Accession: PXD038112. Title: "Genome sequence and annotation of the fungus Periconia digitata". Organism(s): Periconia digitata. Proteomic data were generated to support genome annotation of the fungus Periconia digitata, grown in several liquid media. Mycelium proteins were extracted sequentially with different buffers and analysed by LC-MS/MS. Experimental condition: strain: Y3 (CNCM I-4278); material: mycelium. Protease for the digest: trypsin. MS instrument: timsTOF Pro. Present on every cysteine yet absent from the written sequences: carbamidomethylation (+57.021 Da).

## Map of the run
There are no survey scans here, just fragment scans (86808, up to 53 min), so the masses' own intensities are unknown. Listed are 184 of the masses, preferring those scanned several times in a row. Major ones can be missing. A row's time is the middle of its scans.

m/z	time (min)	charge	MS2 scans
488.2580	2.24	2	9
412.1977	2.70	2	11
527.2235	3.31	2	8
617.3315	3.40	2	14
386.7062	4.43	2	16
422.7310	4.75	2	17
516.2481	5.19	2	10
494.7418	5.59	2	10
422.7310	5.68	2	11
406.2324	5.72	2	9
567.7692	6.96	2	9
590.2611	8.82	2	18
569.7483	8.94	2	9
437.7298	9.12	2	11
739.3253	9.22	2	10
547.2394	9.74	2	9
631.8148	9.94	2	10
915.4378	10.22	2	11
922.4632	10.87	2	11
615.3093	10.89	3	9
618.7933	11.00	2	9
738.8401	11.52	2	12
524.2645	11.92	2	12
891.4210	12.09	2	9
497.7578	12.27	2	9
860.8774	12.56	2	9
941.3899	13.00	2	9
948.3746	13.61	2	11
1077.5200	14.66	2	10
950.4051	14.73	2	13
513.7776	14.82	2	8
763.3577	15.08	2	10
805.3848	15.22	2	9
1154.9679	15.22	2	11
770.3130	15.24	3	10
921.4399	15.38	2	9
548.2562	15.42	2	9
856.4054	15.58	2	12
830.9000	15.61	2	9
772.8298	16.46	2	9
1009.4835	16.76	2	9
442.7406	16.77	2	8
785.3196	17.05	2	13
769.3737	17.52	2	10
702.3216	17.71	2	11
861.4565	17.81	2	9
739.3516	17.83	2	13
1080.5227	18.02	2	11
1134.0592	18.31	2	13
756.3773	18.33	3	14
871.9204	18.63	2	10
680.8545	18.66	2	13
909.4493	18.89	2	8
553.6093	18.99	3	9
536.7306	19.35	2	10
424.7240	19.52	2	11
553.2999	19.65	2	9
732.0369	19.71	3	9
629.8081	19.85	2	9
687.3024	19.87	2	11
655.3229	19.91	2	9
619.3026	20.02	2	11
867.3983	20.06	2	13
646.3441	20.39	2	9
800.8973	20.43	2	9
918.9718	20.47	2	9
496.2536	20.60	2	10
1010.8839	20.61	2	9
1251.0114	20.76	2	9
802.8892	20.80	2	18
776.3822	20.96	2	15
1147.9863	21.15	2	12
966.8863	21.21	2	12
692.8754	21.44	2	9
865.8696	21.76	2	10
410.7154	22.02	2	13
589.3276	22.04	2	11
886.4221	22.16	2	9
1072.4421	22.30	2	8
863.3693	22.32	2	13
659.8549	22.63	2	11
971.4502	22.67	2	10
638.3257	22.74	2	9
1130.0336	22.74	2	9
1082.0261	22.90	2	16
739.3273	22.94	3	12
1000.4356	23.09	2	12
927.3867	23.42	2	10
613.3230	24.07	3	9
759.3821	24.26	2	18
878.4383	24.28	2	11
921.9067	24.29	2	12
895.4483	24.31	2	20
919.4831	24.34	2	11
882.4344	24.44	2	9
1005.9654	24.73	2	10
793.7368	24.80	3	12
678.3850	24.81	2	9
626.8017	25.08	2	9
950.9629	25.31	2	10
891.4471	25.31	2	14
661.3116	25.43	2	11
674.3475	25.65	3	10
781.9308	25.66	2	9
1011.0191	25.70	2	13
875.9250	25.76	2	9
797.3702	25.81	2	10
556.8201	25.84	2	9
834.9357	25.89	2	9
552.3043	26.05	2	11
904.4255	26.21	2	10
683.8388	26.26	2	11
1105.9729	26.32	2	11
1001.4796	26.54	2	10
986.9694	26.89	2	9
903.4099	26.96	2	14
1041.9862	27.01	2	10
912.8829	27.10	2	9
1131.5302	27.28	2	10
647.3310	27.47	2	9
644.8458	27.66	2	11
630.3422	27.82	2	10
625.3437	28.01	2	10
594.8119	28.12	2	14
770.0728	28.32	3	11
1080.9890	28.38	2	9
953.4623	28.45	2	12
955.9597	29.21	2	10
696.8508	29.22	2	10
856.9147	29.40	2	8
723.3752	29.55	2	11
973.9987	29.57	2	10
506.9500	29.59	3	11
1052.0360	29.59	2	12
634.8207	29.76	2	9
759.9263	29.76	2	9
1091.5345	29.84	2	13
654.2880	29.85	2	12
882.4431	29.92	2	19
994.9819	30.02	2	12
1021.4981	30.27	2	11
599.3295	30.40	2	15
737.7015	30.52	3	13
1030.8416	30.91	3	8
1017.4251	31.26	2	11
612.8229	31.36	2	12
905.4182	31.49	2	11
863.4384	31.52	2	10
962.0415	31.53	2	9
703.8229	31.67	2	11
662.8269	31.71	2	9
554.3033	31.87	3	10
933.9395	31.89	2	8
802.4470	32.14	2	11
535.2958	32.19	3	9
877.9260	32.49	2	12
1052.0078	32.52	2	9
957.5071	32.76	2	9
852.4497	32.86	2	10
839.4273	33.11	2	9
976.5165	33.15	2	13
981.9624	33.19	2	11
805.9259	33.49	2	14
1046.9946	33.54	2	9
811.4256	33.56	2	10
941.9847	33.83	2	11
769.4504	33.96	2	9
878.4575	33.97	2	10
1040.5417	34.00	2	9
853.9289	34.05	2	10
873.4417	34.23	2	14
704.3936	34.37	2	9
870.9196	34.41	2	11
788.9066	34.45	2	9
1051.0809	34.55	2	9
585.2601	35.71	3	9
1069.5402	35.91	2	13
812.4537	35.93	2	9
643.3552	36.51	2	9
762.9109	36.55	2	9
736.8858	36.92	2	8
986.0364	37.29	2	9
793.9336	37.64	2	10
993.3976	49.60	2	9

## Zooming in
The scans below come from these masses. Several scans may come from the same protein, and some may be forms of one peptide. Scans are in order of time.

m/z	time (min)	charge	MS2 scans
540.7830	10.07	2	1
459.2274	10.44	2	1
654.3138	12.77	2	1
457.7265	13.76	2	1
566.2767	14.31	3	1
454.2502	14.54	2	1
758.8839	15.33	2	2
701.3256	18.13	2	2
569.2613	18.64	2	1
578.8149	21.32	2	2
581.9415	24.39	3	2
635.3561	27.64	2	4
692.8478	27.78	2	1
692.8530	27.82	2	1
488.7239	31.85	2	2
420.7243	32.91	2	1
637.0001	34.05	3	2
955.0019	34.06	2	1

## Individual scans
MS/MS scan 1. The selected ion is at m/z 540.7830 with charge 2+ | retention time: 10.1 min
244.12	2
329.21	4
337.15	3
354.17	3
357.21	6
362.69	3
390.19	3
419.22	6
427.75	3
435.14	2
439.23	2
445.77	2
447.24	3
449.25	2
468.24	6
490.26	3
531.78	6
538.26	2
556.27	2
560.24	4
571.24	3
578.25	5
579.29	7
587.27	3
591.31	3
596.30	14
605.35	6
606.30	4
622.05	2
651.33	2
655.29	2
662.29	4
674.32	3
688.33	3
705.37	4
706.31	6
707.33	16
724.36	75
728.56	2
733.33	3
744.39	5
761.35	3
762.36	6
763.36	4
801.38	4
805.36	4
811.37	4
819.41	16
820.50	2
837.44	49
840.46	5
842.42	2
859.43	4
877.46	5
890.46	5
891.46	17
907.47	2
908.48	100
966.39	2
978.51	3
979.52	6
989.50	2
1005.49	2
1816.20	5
Assignments: {"y4": 468.24, "y5": 596.30, "y6": 724.36, "y7": 837.44, "y7^2": 419.22, "y8": 908.48, "y9": 979.52, "y9^2": 490.26, "b4": 357.21, "y6-NH3": 707.33, "y6-NH3^2": 354.17, "y8-H2O": 890.46, "y8-NH3": 891.46, "prec-H2O^2": 531.78}
Plausible peptides:
1) TAAIQQSYAK, very strong, 99%
Source protein: Carbonic anhydrase (PDIGIT_LOCUS6564, A0A9W4UEG3)

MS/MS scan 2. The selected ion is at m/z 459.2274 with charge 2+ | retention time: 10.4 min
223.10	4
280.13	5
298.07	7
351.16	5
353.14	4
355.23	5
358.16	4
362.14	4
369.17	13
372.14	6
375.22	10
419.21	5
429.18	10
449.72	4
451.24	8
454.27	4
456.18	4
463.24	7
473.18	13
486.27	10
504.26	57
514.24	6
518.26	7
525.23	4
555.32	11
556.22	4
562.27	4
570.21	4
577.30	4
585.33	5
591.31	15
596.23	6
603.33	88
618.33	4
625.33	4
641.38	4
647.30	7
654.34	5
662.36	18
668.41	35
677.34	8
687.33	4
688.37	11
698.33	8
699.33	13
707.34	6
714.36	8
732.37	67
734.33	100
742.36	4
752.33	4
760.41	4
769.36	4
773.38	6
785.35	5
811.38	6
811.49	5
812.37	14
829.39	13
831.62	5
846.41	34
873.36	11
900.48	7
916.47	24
Assignments: {"y3": 375.22, "y4": 504.26, "y5": 603.33, "y6": 732.37, "y7": 846.41, "y6-H2O": 714.36, "y7-NH3": 829.39, "int(EVE)": 358.16}
Plausible peptides:
1) ANEVEDIK, strong, 95%
Source protein: Mitochondrial carrier protein pet8 protein (PDIGIT_LOCUS1104, A0A9W4XDU7)

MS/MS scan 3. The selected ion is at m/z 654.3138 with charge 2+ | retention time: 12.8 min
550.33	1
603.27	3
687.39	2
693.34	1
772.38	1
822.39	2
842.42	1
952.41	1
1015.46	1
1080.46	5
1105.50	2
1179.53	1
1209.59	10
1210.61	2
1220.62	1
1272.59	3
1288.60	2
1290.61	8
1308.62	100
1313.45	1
Assignments: {"y7": 693.34, "y8": 822.39, "y10": 1080.46, "y11": 1179.53, "b8": 842.42}
Plausible peptides:
1) KVEEEGGIMMGK, strong, 90%
Source protein: Amidase domain-containing protein (PDIGIT_LOCUS12858, A0A9W4XT52)

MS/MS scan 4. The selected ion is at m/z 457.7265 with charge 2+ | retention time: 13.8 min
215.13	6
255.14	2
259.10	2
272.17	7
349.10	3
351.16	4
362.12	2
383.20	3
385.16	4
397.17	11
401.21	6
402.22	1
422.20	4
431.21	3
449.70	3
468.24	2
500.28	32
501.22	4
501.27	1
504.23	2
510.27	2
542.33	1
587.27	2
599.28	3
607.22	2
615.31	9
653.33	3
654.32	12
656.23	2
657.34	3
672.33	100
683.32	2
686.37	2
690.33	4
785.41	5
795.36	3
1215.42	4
Assignments: {"y2": 272.17, "y3": 401.21, "y4": 500.28, "y5": 615.31, "y6": 672.33, "y7": 785.41, "y2-NH3": 255.14, "y3-H2O": 383.20, "y6-H2O": 654.32, "b4-H2O": 397.17, "a2": 215.13}
Plausible peptides:
1) ELGDVEPR, very strong, 99%
Source protein: Amidase domain-containing protein (PDIGIT_LOCUS12858, A0A9W4XT52)

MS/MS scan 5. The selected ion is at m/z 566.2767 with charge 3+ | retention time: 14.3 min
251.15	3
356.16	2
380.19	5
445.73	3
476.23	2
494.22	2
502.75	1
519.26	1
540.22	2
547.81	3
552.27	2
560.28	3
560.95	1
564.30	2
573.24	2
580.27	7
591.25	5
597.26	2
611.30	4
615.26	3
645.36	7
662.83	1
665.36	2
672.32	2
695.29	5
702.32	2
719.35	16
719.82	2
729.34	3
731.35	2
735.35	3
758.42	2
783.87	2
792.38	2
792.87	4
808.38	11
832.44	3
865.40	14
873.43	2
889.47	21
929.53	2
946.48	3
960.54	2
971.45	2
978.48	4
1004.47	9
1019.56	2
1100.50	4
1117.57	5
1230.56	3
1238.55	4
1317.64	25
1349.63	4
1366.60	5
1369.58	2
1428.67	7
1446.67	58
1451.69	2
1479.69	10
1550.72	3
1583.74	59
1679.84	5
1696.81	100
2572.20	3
Assignments: {"y4": 476.23, "y5": 591.25, "y6": 719.35, "y7": 832.44, "y8": 889.47, "y9": 1004.47, "y9^2": 502.75, "y10": 1117.57, "y12": 1317.64, "y13": 1446.67, "y14": 1583.74, "y14^2": 792.38, "b2": 251.15, "b3": 380.19, "b5": 580.27, "b7": 808.38, "b8": 865.40, "b9": 978.48, "b11^2": 611.30, "b13": 1479.69, "b14": 1550.72, "y5-H2O": 573.24, "y6-NH3": 702.32, "y13-H2O": 1428.67, "y14-NH3^2": 783.87, "b13-H2O^2": 731.35, "a13": 1451.69, "prec-H2O^3": 560.28, "prec": 1696.81}
Plausible peptides:
1) LHEAELDGIKDEEAK, very strong, 99%
Source protein: Carbonic anhydrase (PDIGIT_LOCUS6564, A0A9W4UEG3)

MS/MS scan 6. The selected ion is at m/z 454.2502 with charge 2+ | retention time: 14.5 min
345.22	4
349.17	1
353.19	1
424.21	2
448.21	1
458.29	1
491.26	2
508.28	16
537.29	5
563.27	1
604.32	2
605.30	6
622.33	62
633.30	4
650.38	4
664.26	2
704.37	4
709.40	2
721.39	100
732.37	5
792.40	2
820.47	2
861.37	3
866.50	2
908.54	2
Assignments: {"y3": 345.22, "y4": 508.28, "y5": 622.33, "y6": 721.39, "y7": 820.47, "b5": 563.27, "y4-NH3": 491.26, "y5-NH3": 605.30, "y6-NH3": 704.37}
Plausible peptides:
1) SVVNYAVR, very strong, 99%
Source protein: Carbonic anhydrase (PDIGIT_LOCUS6564, A0A9W4UEG3)

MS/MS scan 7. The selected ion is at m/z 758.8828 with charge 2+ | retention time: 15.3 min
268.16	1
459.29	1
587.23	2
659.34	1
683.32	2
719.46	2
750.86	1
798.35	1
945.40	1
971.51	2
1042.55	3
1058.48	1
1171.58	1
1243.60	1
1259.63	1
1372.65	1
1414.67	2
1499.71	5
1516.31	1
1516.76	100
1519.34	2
Assignments: {"y4": 459.29, "y6": 719.46, "y8": 971.51, "y9": 1042.55, "y12^2": 659.34, "b7": 683.32, "b8": 798.35, "b9": 945.40, "b10": 1058.48, "b11": 1171.58, "prec": 1516.76}
Plausible peptides:
1) AQSSTAHDFIIAQK, strong, 90%
Source protein: Amidase domain-containing protein (PDIGIT_LOCUS12858, A0A9W4XT52)

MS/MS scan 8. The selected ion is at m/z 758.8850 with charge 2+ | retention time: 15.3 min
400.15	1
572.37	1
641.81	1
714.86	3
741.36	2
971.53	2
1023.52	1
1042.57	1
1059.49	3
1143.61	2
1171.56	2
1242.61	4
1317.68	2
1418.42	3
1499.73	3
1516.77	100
Same precursor as scan 7 and at about the same time. Shared peaks include scan 7's b11, y8 and y9.
Assignments: {"y5": 572.37, "y8": 971.53, "y9": 1042.57, "y10": 1143.61, "y12": 1317.68, "b11": 1171.56, "b12": 1242.61, "y13-NH3^2": 714.86, "prec": 1516.77}
Plausible peptides:
1) AQSSTAHDFIIAQK, strong, 90%
Source protein: Amidase domain-containing protein (PDIGIT_LOCUS12858, A0A9W4XT52)

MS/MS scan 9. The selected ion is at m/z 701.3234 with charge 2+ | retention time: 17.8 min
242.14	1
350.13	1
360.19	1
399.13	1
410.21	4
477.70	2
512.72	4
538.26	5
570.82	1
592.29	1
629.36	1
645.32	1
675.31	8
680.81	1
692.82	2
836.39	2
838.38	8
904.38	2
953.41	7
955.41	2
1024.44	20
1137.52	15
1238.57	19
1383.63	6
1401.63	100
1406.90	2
Assignments: {"y4": 538.26, "y5": 675.31, "y6": 838.38, "y7": 953.41, "y8": 1024.44, "y8^2": 512.72, "y9": 1137.52, "y10": 1238.57, "b3-H2O": 360.19, "prec": 1401.63, "int(ADY)": 350.13}
Plausible peptides:
1) YTIADYHEAYR, very strong, 99%
Source protein: Amidase domain-containing protein (PDIGIT_LOCUS12858, A0A9W4XT52)

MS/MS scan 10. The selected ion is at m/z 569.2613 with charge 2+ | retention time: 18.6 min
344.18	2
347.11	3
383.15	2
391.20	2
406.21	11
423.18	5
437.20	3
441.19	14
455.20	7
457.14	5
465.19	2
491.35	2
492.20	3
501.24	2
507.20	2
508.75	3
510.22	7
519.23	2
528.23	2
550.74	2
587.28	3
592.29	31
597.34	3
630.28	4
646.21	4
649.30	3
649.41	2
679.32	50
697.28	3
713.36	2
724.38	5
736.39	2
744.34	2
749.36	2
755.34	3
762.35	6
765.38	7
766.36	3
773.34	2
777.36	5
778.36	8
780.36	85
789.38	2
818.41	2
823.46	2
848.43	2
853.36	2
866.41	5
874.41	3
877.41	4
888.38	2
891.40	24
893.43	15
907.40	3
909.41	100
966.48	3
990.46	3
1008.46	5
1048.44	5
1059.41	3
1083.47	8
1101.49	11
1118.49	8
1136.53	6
Assignments: {"y3": 406.21, "y4": 592.29, "y5": 679.32, "y6": 780.36, "y7": 909.41, "y6-H2O": 762.35, "y7-H2O": 891.40, "y8-H2O": 990.46, "b4-H2O": 441.19, "b5-H2O": 528.23}
Plausible peptides:
1) EVETSWCVK, very strong, 99%
Source protein: Amidase domain-containing protein (PDIGIT_LOCUS12858, A0A9W4XT52)

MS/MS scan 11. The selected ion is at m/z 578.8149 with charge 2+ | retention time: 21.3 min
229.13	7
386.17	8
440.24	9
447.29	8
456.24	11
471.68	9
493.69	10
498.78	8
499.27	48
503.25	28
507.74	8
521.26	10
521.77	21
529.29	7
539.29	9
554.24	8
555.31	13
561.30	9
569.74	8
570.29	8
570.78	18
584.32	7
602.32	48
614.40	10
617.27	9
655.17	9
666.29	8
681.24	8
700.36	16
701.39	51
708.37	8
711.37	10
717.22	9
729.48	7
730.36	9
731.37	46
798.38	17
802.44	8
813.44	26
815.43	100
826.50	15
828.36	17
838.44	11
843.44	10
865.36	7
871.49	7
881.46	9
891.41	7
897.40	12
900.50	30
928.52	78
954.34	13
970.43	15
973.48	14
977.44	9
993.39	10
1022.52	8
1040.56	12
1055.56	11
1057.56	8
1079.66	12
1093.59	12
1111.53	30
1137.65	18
Assignments: {"y5": 602.32, "y6": 701.39, "y7": 815.43, "y8": 928.52, "y9": 1057.56, "y9^2": 529.29, "b5": 555.31, "y2-NH3": 229.13, "y5-H2O": 584.32}
Plausible peptides:
1) VELNVVEQAR, very strong, 99%
Source protein: Carbonic anhydrase (PDIGIT_LOCUS6564, A0A9W4UEG3)

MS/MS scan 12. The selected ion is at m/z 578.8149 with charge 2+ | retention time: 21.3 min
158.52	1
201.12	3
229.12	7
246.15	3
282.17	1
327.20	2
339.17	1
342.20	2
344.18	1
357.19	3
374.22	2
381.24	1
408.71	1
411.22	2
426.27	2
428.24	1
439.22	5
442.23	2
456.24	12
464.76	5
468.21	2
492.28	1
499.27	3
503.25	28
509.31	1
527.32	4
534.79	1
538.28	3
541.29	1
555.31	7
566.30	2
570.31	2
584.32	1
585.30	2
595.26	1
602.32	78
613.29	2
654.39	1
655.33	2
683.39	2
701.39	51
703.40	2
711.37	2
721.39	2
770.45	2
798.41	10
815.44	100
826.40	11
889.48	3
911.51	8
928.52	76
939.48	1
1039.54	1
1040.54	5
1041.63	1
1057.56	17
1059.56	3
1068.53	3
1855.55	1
The same precursor as scan 11 and at about the same time. Recurring here: scan 11's b5, y5, y6, y7, y8 and y9.
Assignments: {"y2": 246.15, "y3": 374.22, "y4": 503.25, "y5": 602.32, "y6": 701.39, "y7": 815.44, "y8": 928.52, "y8^2": 464.76, "y9": 1057.56, "b2": 229.12, "b3": 342.20, "b4": 456.24, "b5": 555.31, "b6": 654.39, "y3-NH3": 357.19, "y5-H2O": 584.32, "y5-NH3": 585.30, "y6-H2O": 683.39, "y7-NH3": 798.41, "y8-NH3": 911.51, "y9-H2O": 1039.54, "y9-NH3": 1040.54, "b4-NH3": 439.22, "b5-NH3": 538.28, "a2": 201.12, "prec-NH3^2": 570.31, "int(LNVV)": 426.27, "int(NVVE)": 442.23}
Plausible peptides:
1) VELNVVEQAR, very strong, 99%
Source protein: Carbonic anhydrase (PDIGIT_LOCUS6564, A0A9W4UEG3)

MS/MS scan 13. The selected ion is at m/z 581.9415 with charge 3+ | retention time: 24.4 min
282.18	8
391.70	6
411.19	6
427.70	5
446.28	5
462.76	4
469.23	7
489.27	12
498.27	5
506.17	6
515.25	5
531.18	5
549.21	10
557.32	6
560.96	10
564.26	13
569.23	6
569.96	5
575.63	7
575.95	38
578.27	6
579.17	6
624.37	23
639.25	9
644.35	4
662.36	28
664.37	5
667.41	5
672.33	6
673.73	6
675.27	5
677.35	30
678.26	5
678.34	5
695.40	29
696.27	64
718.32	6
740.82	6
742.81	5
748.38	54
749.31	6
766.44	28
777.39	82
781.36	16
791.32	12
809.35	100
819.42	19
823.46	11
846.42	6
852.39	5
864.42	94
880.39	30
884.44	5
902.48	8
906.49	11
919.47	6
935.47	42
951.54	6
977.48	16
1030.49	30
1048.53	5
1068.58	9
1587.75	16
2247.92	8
Assignments: {"y6": 662.36, "y7": 777.39, "y8": 864.42, "y9": 935.47, "y10": 1048.53, "b5": 639.25, "b6": 696.27, "b7": 809.35, "b8": 880.39, "y5-H2O": 557.32, "y6-H2O": 644.35, "y8-H2O": 846.42, "b6-H2O": 678.26, "b14-H2O^2": 740.82, "a7": 781.36, "a8": 852.39, "prec-H2O^3": 575.95}
Plausible peptides:
1) GHWEEGLASDSESIVK, strong, 90%
Source protein: Mitochondrial carrier protein pet8 protein (PDIGIT_LOCUS1104, A0A9W4XDU7)
Likely interfering peptide: KGDLPLAAGTAALDQSSK (3+, m/z 581.64): b6 624.37, b7 695.40, y7 748.38, b8 766.44, y8 819.42, b9 823.46, y10 977.48

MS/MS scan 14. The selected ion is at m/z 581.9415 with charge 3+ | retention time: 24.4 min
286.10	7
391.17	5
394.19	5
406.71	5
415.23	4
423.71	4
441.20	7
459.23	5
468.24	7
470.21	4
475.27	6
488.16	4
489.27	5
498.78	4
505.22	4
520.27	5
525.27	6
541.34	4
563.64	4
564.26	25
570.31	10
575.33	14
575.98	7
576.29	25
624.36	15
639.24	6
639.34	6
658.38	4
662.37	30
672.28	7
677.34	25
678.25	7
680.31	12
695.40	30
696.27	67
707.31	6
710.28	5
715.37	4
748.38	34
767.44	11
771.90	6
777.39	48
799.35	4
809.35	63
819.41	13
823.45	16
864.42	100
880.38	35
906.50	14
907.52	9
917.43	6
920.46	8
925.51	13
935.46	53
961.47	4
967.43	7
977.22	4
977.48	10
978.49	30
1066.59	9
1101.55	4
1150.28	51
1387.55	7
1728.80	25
The same precursor as scan 13 and at about the same time. The peaks in common include scan 13's b5, b6, b7, b8, y6, y7, y8 and y9.
Assignments: {"y5": 575.33, "y6": 662.37, "y7": 777.39, "y8": 864.42, "y9": 935.46, "y9^2": 468.24, "b5": 639.24, "b6": 696.27, "b7": 809.35, "b8": 880.38, "b9": 967.43, "b15^2": 799.35, "y8-H2O^2": 423.71, "y9-H2O^2": 459.23, "b6-H2O": 678.25}
Plausible peptides:
1) GHWEEGLASDSESIVK, very strong, 99%
Source protein: Mitochondrial carrier protein pet8 protein (PDIGIT_LOCUS1104, A0A9W4XDU7)
Likely interfering peptide: KGDLPLAAGTAALDQSSK (3+, m/z 581.64): y5 564.26, b6 624.36, y6 677.34, b7 695.40, y7 748.38, y8 819.41, y9 920.46, y10 977.48

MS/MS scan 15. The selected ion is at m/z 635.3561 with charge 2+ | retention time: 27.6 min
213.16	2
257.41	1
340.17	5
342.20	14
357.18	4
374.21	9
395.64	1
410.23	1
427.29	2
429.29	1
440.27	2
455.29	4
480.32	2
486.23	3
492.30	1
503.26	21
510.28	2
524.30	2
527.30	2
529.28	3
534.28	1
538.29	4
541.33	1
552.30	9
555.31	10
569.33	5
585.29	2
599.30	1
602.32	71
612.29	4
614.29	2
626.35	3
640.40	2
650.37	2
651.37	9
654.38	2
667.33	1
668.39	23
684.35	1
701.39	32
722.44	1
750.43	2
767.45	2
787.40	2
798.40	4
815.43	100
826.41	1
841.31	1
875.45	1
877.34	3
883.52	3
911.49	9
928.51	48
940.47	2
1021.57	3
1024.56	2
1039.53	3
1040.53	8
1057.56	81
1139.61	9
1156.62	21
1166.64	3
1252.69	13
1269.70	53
Against scan 11, the neutral mass is about 113.08 Da heavier. Recurring here: scan 11's y5, y6, y7, y8 and y9. Moved by the same mass: that scan's b5 to 668.39 (b6 here).
Assignments: {"y3": 374.21, "y4": 503.26, "y5": 602.32, "y6": 701.39, "y7": 815.43, "y8": 928.51, "y9": 1057.56, "y9^2": 529.28, "y10": 1156.62, "b2": 213.16, "b3": 342.20, "b4": 455.29, "b5": 569.33, "b6": 668.39, "b7": 767.45, "b9": 1024.56, "y4-NH3": 486.23, "y5-NH3": 585.29, "y6-NH3": 684.35, "y7-NH3": 798.40, "y8-NH3": 911.49, "y9-H2O": 1039.53, "y9-NH3": 1040.53, "y10-NH3": 1139.61, "b5-NH3": 552.30, "b6-H2O": 650.37, "b6-NH3": 651.37, "b7-NH3": 750.43, "a4": 427.29, "prec-H2O^2": 626.35, "prec": 1269.70, "int(ELN)": 357.18}
Plausible peptides:
1) LVELNVVEQAR, very strong, 99%
Source protein: Carbonic anhydrase (PDIGIT_LOCUS6564, A0A9W4UEG3)

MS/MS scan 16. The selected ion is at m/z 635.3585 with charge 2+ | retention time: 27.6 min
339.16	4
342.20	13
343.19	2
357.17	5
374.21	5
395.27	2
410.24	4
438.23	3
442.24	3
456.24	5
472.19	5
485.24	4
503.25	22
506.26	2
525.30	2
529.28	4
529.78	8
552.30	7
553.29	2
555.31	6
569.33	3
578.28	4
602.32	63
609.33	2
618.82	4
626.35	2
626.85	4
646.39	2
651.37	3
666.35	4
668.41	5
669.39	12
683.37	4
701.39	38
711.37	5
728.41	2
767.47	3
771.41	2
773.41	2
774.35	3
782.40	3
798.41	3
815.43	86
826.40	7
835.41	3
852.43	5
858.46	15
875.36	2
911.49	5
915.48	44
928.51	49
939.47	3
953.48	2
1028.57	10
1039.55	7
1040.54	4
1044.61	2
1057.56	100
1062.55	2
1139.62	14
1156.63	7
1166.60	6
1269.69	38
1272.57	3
The same precursor as scan 15 and at about the same time. The peaks in common include that scan's y4, y5, y6, y7, y8, y9, y9^2 and y10.
Assignments: {"y3": 374.21, "y4": 503.25, "y5": 602.32, "y6": 701.39, "y7": 815.43, "y8": 928.51, "y9": 1057.56, "y9^2": 529.28, "y10": 1156.63, "b3": 342.20, "b5": 569.33, "b6": 668.41, "b7": 767.47, "y4-H2O": 485.24, "y6-H2O": 683.37, "y7-NH3": 798.41, "y8-NH3": 911.49, "y8-NH3^2": 456.24, "y9-H2O": 1039.55, "y9-NH3": 1040.54, "y10-NH3": 1139.62, "b5-NH3": 552.30, "b6-NH3": 651.37, "prec-H2O^2": 626.35, "prec-NH3^2": 626.85}
Plausible peptides:
1) LVELNVVEQAR, very strong, 99%
Source protein: Carbonic anhydrase (PDIGIT_LOCUS6564, A0A9W4UEG3)

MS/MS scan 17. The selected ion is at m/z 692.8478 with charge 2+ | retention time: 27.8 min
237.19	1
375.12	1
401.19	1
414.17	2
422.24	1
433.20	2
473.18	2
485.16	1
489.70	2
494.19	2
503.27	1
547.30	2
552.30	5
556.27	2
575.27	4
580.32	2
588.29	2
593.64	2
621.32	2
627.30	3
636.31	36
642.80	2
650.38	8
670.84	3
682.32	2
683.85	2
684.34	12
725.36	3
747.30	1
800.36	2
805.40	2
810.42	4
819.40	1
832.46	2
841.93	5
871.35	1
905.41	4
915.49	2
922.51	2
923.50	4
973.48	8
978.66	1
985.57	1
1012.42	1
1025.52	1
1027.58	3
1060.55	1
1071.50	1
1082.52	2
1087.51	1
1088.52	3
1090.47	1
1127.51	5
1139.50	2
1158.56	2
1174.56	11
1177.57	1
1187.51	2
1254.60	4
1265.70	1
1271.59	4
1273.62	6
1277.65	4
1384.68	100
Assignments: {"y6": 650.38, "y7": 810.42, "y8": 973.48, "y9": 1087.51, "y10": 1174.56, "y11": 1271.59, "y11^2": 636.31, "b5": 575.27, "b8": 905.41, "y11-NH3": 1254.60, "y11-H2O^2": 627.30, "prec-H2O^2": 683.85, "prec-NH3^2": 684.34, "prec": 1384.68}
Plausible peptides:
1) IPSNYCGLYGLK, very strong, 99%
Source protein: Amidase domain-containing protein (PDIGIT_LOCUS12858, A0A9W4XT52)

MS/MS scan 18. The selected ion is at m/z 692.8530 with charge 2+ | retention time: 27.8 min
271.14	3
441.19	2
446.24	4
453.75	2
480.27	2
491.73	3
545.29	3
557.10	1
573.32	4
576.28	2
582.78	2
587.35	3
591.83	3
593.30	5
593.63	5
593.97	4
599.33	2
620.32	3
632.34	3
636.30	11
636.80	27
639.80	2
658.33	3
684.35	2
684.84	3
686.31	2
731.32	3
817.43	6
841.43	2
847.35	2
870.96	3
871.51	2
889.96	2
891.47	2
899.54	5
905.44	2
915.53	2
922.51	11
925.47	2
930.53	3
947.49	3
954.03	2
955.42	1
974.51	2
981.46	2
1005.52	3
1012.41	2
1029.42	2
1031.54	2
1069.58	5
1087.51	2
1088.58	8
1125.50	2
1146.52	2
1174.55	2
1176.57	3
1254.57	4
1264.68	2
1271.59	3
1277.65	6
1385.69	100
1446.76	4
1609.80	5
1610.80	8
Same precursor as scan 17 and at about the same time. Recurring here: scan 17's y9, y10, y11 and y11^2.
Assignments: {"y4": 480.27, "y9": 1087.51, "y10": 1174.55, "y11": 1271.59, "y11^2": 636.30, "b10": 1125.50, "y11-NH3": 1254.57}
Plausible peptides:
1) IPSNYCGLYGLK, strong, 90%
Source protein: Amidase domain-containing protein (PDIGIT_LOCUS12858, A0A9W4XT52)

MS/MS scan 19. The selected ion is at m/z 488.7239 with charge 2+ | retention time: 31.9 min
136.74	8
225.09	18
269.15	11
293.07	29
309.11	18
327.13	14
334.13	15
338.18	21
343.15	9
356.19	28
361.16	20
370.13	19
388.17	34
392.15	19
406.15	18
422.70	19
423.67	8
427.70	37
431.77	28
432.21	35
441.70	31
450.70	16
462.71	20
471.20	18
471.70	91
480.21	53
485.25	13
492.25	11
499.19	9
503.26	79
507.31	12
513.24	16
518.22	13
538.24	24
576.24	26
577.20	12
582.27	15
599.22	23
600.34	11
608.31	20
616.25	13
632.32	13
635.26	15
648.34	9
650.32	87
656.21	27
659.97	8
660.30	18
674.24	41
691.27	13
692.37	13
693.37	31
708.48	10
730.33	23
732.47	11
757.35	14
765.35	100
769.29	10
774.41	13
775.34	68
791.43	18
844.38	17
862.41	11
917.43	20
Assignments: {"y2": 269.15, "y3": 356.19, "y4": 503.26, "y5": 650.32, "y6": 765.35, "y7": 862.41, "b3": 327.13, "y3-H2O": 338.18, "y4-H2O": 485.25, "y5-H2O": 632.32, "y7-H2O": 844.38, "y7-H2O^2": 422.70, "b3-H2O": 309.11, "b6-NH3": 691.27, "prec-NH3^2": 480.21}
Plausible peptides:
1) NPDFFSHL, very strong, 99%
Source protein: Carbonic anhydrase (PDIGIT_LOCUS6564, A0A9W4UEG3)

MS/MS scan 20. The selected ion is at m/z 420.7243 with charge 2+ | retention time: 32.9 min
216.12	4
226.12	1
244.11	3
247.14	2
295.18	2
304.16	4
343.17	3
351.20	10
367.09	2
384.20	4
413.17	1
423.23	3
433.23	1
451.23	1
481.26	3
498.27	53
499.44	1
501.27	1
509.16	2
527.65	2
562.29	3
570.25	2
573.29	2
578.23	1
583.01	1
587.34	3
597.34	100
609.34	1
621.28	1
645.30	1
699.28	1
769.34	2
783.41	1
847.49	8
Assignments: {"y3": 351.20, "y4": 498.27, "y5": 597.34, "y6": 783.41, "b2": 244.11, "b3": 343.17, "int(VFG)": 304.16, "int(VFGF)": 451.23}
Plausible peptides:
1) GWVFGFK, strong, 95%
Source protein: Carbonic anhydrase (PDIGIT_LOCUS6564, A0A9W4UEG3)

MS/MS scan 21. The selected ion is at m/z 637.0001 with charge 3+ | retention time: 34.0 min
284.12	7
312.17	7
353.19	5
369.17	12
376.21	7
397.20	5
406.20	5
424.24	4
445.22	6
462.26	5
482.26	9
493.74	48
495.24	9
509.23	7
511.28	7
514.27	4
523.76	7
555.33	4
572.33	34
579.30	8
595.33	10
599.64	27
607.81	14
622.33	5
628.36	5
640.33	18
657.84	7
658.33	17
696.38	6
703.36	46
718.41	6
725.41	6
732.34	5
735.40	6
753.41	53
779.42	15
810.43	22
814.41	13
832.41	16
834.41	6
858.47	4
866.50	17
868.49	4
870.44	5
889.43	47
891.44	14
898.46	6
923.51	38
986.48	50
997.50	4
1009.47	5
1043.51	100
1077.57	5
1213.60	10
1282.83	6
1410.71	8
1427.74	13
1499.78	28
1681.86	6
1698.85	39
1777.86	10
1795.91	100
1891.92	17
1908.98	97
Assignments: {"y2": 312.17, "y4": 572.33, "y5": 703.36, "y6": 832.41, "y7": 889.43, "y7^2": 445.22, "y8": 986.48, "y8^2": 493.74, "y9": 1043.51, "y11": 1213.60, "y12^2": 657.84, "y13": 1427.74, "y15^2": 814.41, "y16": 1698.85, "y17": 1795.91, "y17^2": 898.46, "b5": 482.26, "b6": 595.33, "b7": 696.38, "b8": 753.41, "b9": 866.50, "b10": 923.51, "b12": 1077.57, "y13-NH3": 1410.71, "y16-NH3": 1681.86, "y17-H2O": 1777.86, "b8-H2O": 735.40, "a8": 725.41, "prec": 1908.98, "int(PGE)": 284.12}
Plausible peptides:
1) IPAEAITGLGPGEMFIHR, very strong, 99%
Source protein: Carbonic anhydrase (PDIGIT_LOCUS6564, A0A9W4UEG3)

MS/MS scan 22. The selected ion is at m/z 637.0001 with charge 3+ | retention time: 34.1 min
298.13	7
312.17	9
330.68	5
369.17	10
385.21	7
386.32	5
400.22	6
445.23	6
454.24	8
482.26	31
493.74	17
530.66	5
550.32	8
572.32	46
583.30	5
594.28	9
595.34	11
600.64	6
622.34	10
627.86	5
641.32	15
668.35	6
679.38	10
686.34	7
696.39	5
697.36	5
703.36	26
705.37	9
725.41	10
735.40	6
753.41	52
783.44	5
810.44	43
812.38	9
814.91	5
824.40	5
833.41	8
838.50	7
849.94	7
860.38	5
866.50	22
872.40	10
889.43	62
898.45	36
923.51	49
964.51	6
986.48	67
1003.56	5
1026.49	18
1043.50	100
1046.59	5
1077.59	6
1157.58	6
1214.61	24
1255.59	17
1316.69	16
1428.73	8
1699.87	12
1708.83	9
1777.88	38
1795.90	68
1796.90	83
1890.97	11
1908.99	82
The same precursor as scan 21 and at about the same time. Recurring here: scan 21's y5, y7, y7^2, y8, y8^2, y9, y17 and y17^2.
Assignments: {"y2": 312.17, "y4": 572.32, "y5": 703.36, "y7": 889.43, "y7^2": 445.23, "y8": 986.48, "y8^2": 493.74, "y9": 1043.50, "y16^2": 849.94, "y17": 1795.90, "y17^2": 898.45, "b5": 482.26, "b6": 595.34, "b7": 696.39, "b8": 753.41, "b9": 866.50, "b10": 923.51, "b12": 1077.59, "y5-NH3": 686.34, "y7-NH3": 872.40, "y9-NH3": 1026.49, "y13-H2O^2": 705.37, "y17-H2O": 1777.88, "b8-H2O": 735.40, "a8": 725.41, "a9": 838.50, "prec": 1908.99, "y17+i": 1796.90}
Plausible peptides:
1) IPAEAITGLGPGEMFIHR, very strong, 99%
Source protein: Carbonic anhydrase (PDIGIT_LOCUS6564, A0A9W4UEG3)

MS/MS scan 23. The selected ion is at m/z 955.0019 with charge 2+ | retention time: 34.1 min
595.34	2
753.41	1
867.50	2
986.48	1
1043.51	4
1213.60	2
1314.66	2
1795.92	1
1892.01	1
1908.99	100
The same neutral mass as scan 21, at another charge and at about the same time. The peaks in common include scan 21's b6, b8, y8, y9, y11 and y17.
Assignments: {"y8": 986.48, "y9": 1043.51, "y11": 1213.60, "y12": 1314.66, "y17": 1795.92, "b6": 595.34, "b8": 753.41, "prec": 1908.99}
Plausible peptides:
1) IPAEAITGLGPGEMFIHR, strong, 90%
Source protein: Carbonic anhydrase (PDIGIT_LOCUS6564, A0A9W4UEG3)

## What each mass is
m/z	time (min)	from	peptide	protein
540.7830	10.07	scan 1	TAAIQQSYAK	Carbonic anhydrase (A0A9W4UEG3)
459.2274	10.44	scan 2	ANEVEDIK	Mitochondrial carrier protein pet8 protein (A0A9W4XDU7)
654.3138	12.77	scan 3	KVEEEGGIMMGK	Amidase domain-containing protein (A0A9W4XT52)
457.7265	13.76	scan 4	ELGDVEPR	Amidase domain-containing protein (A0A9W4XT52)
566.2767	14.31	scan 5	LHEAELDGIKDEEAK	Carbonic anhydrase (A0A9W4UEG3)
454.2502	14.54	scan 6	SVVNYAVR	Carbonic anhydrase (A0A9W4UEG3)
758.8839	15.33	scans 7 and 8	AQSSTAHDFIIAQK	Amidase domain-containing protein (A0A9W4XT52)
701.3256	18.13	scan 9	YTIADYHEAYR	Amidase domain-containing protein (A0A9W4XT52)
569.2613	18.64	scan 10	EVETSWCVK	Amidase domain-containing protein (A0A9W4XT52)
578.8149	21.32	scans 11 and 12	VELNVVEQAR	Carbonic anhydrase (A0A9W4UEG3)
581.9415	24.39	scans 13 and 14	GHWEEGLASDSESIVK	Mitochondrial carrier protein pet8 protein (A0A9W4XDU7)
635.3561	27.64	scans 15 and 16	LVELNVVEQAR	Carbonic anhydrase (A0A9W4UEG3)
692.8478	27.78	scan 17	IPSNYCGLYGLK	Amidase domain-containing protein (A0A9W4XT52)
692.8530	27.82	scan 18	IPSNYCGLYGLK	Amidase domain-containing protein (A0A9W4XT52)
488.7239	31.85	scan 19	NPDFFSHL	Carbonic anhydrase (A0A9W4UEG3)
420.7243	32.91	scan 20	GWVFGFK	Carbonic anhydrase (A0A9W4UEG3)
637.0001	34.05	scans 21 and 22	IPAEAITGLGPGEMFIHR	Carbonic anhydrase (A0A9W4UEG3)
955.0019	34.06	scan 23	IPAEAITGLGPGEMFIHR	Carbonic anhydrase (A0A9W4UEG3)

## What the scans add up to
- Scans 1, 5, 6, 11, 12, 15, 16, 19, 20, 21, 22 and 23: 8 peptides of Carbonic anhydrase (PDIGIT_LOCUS6564, A0A9W4UEG3). These scans cover residues 114-121, 139-156, 171-178, 221-235, 239-249, 254-263 and 271-277 of its 303 residues.
- Scans 2, 13 and 14: 2 peptides of Mitochondrial carrier protein pet8 protein (PDIGIT_LOCUS1104, A0A9W4XDU7). These scans cover residues 40-47 and 59-74 of its 102 residues.
- Scans 3, 4, 7, 8, 9, 10, 17 and 18: 6 peptides of Amidase domain-containing protein (PDIGIT_LOCUS12858, A0A9W4XT52). These scans cover residues 70-77, 116-126, 216-236, 296-307 and 449-462 of its 603 residues.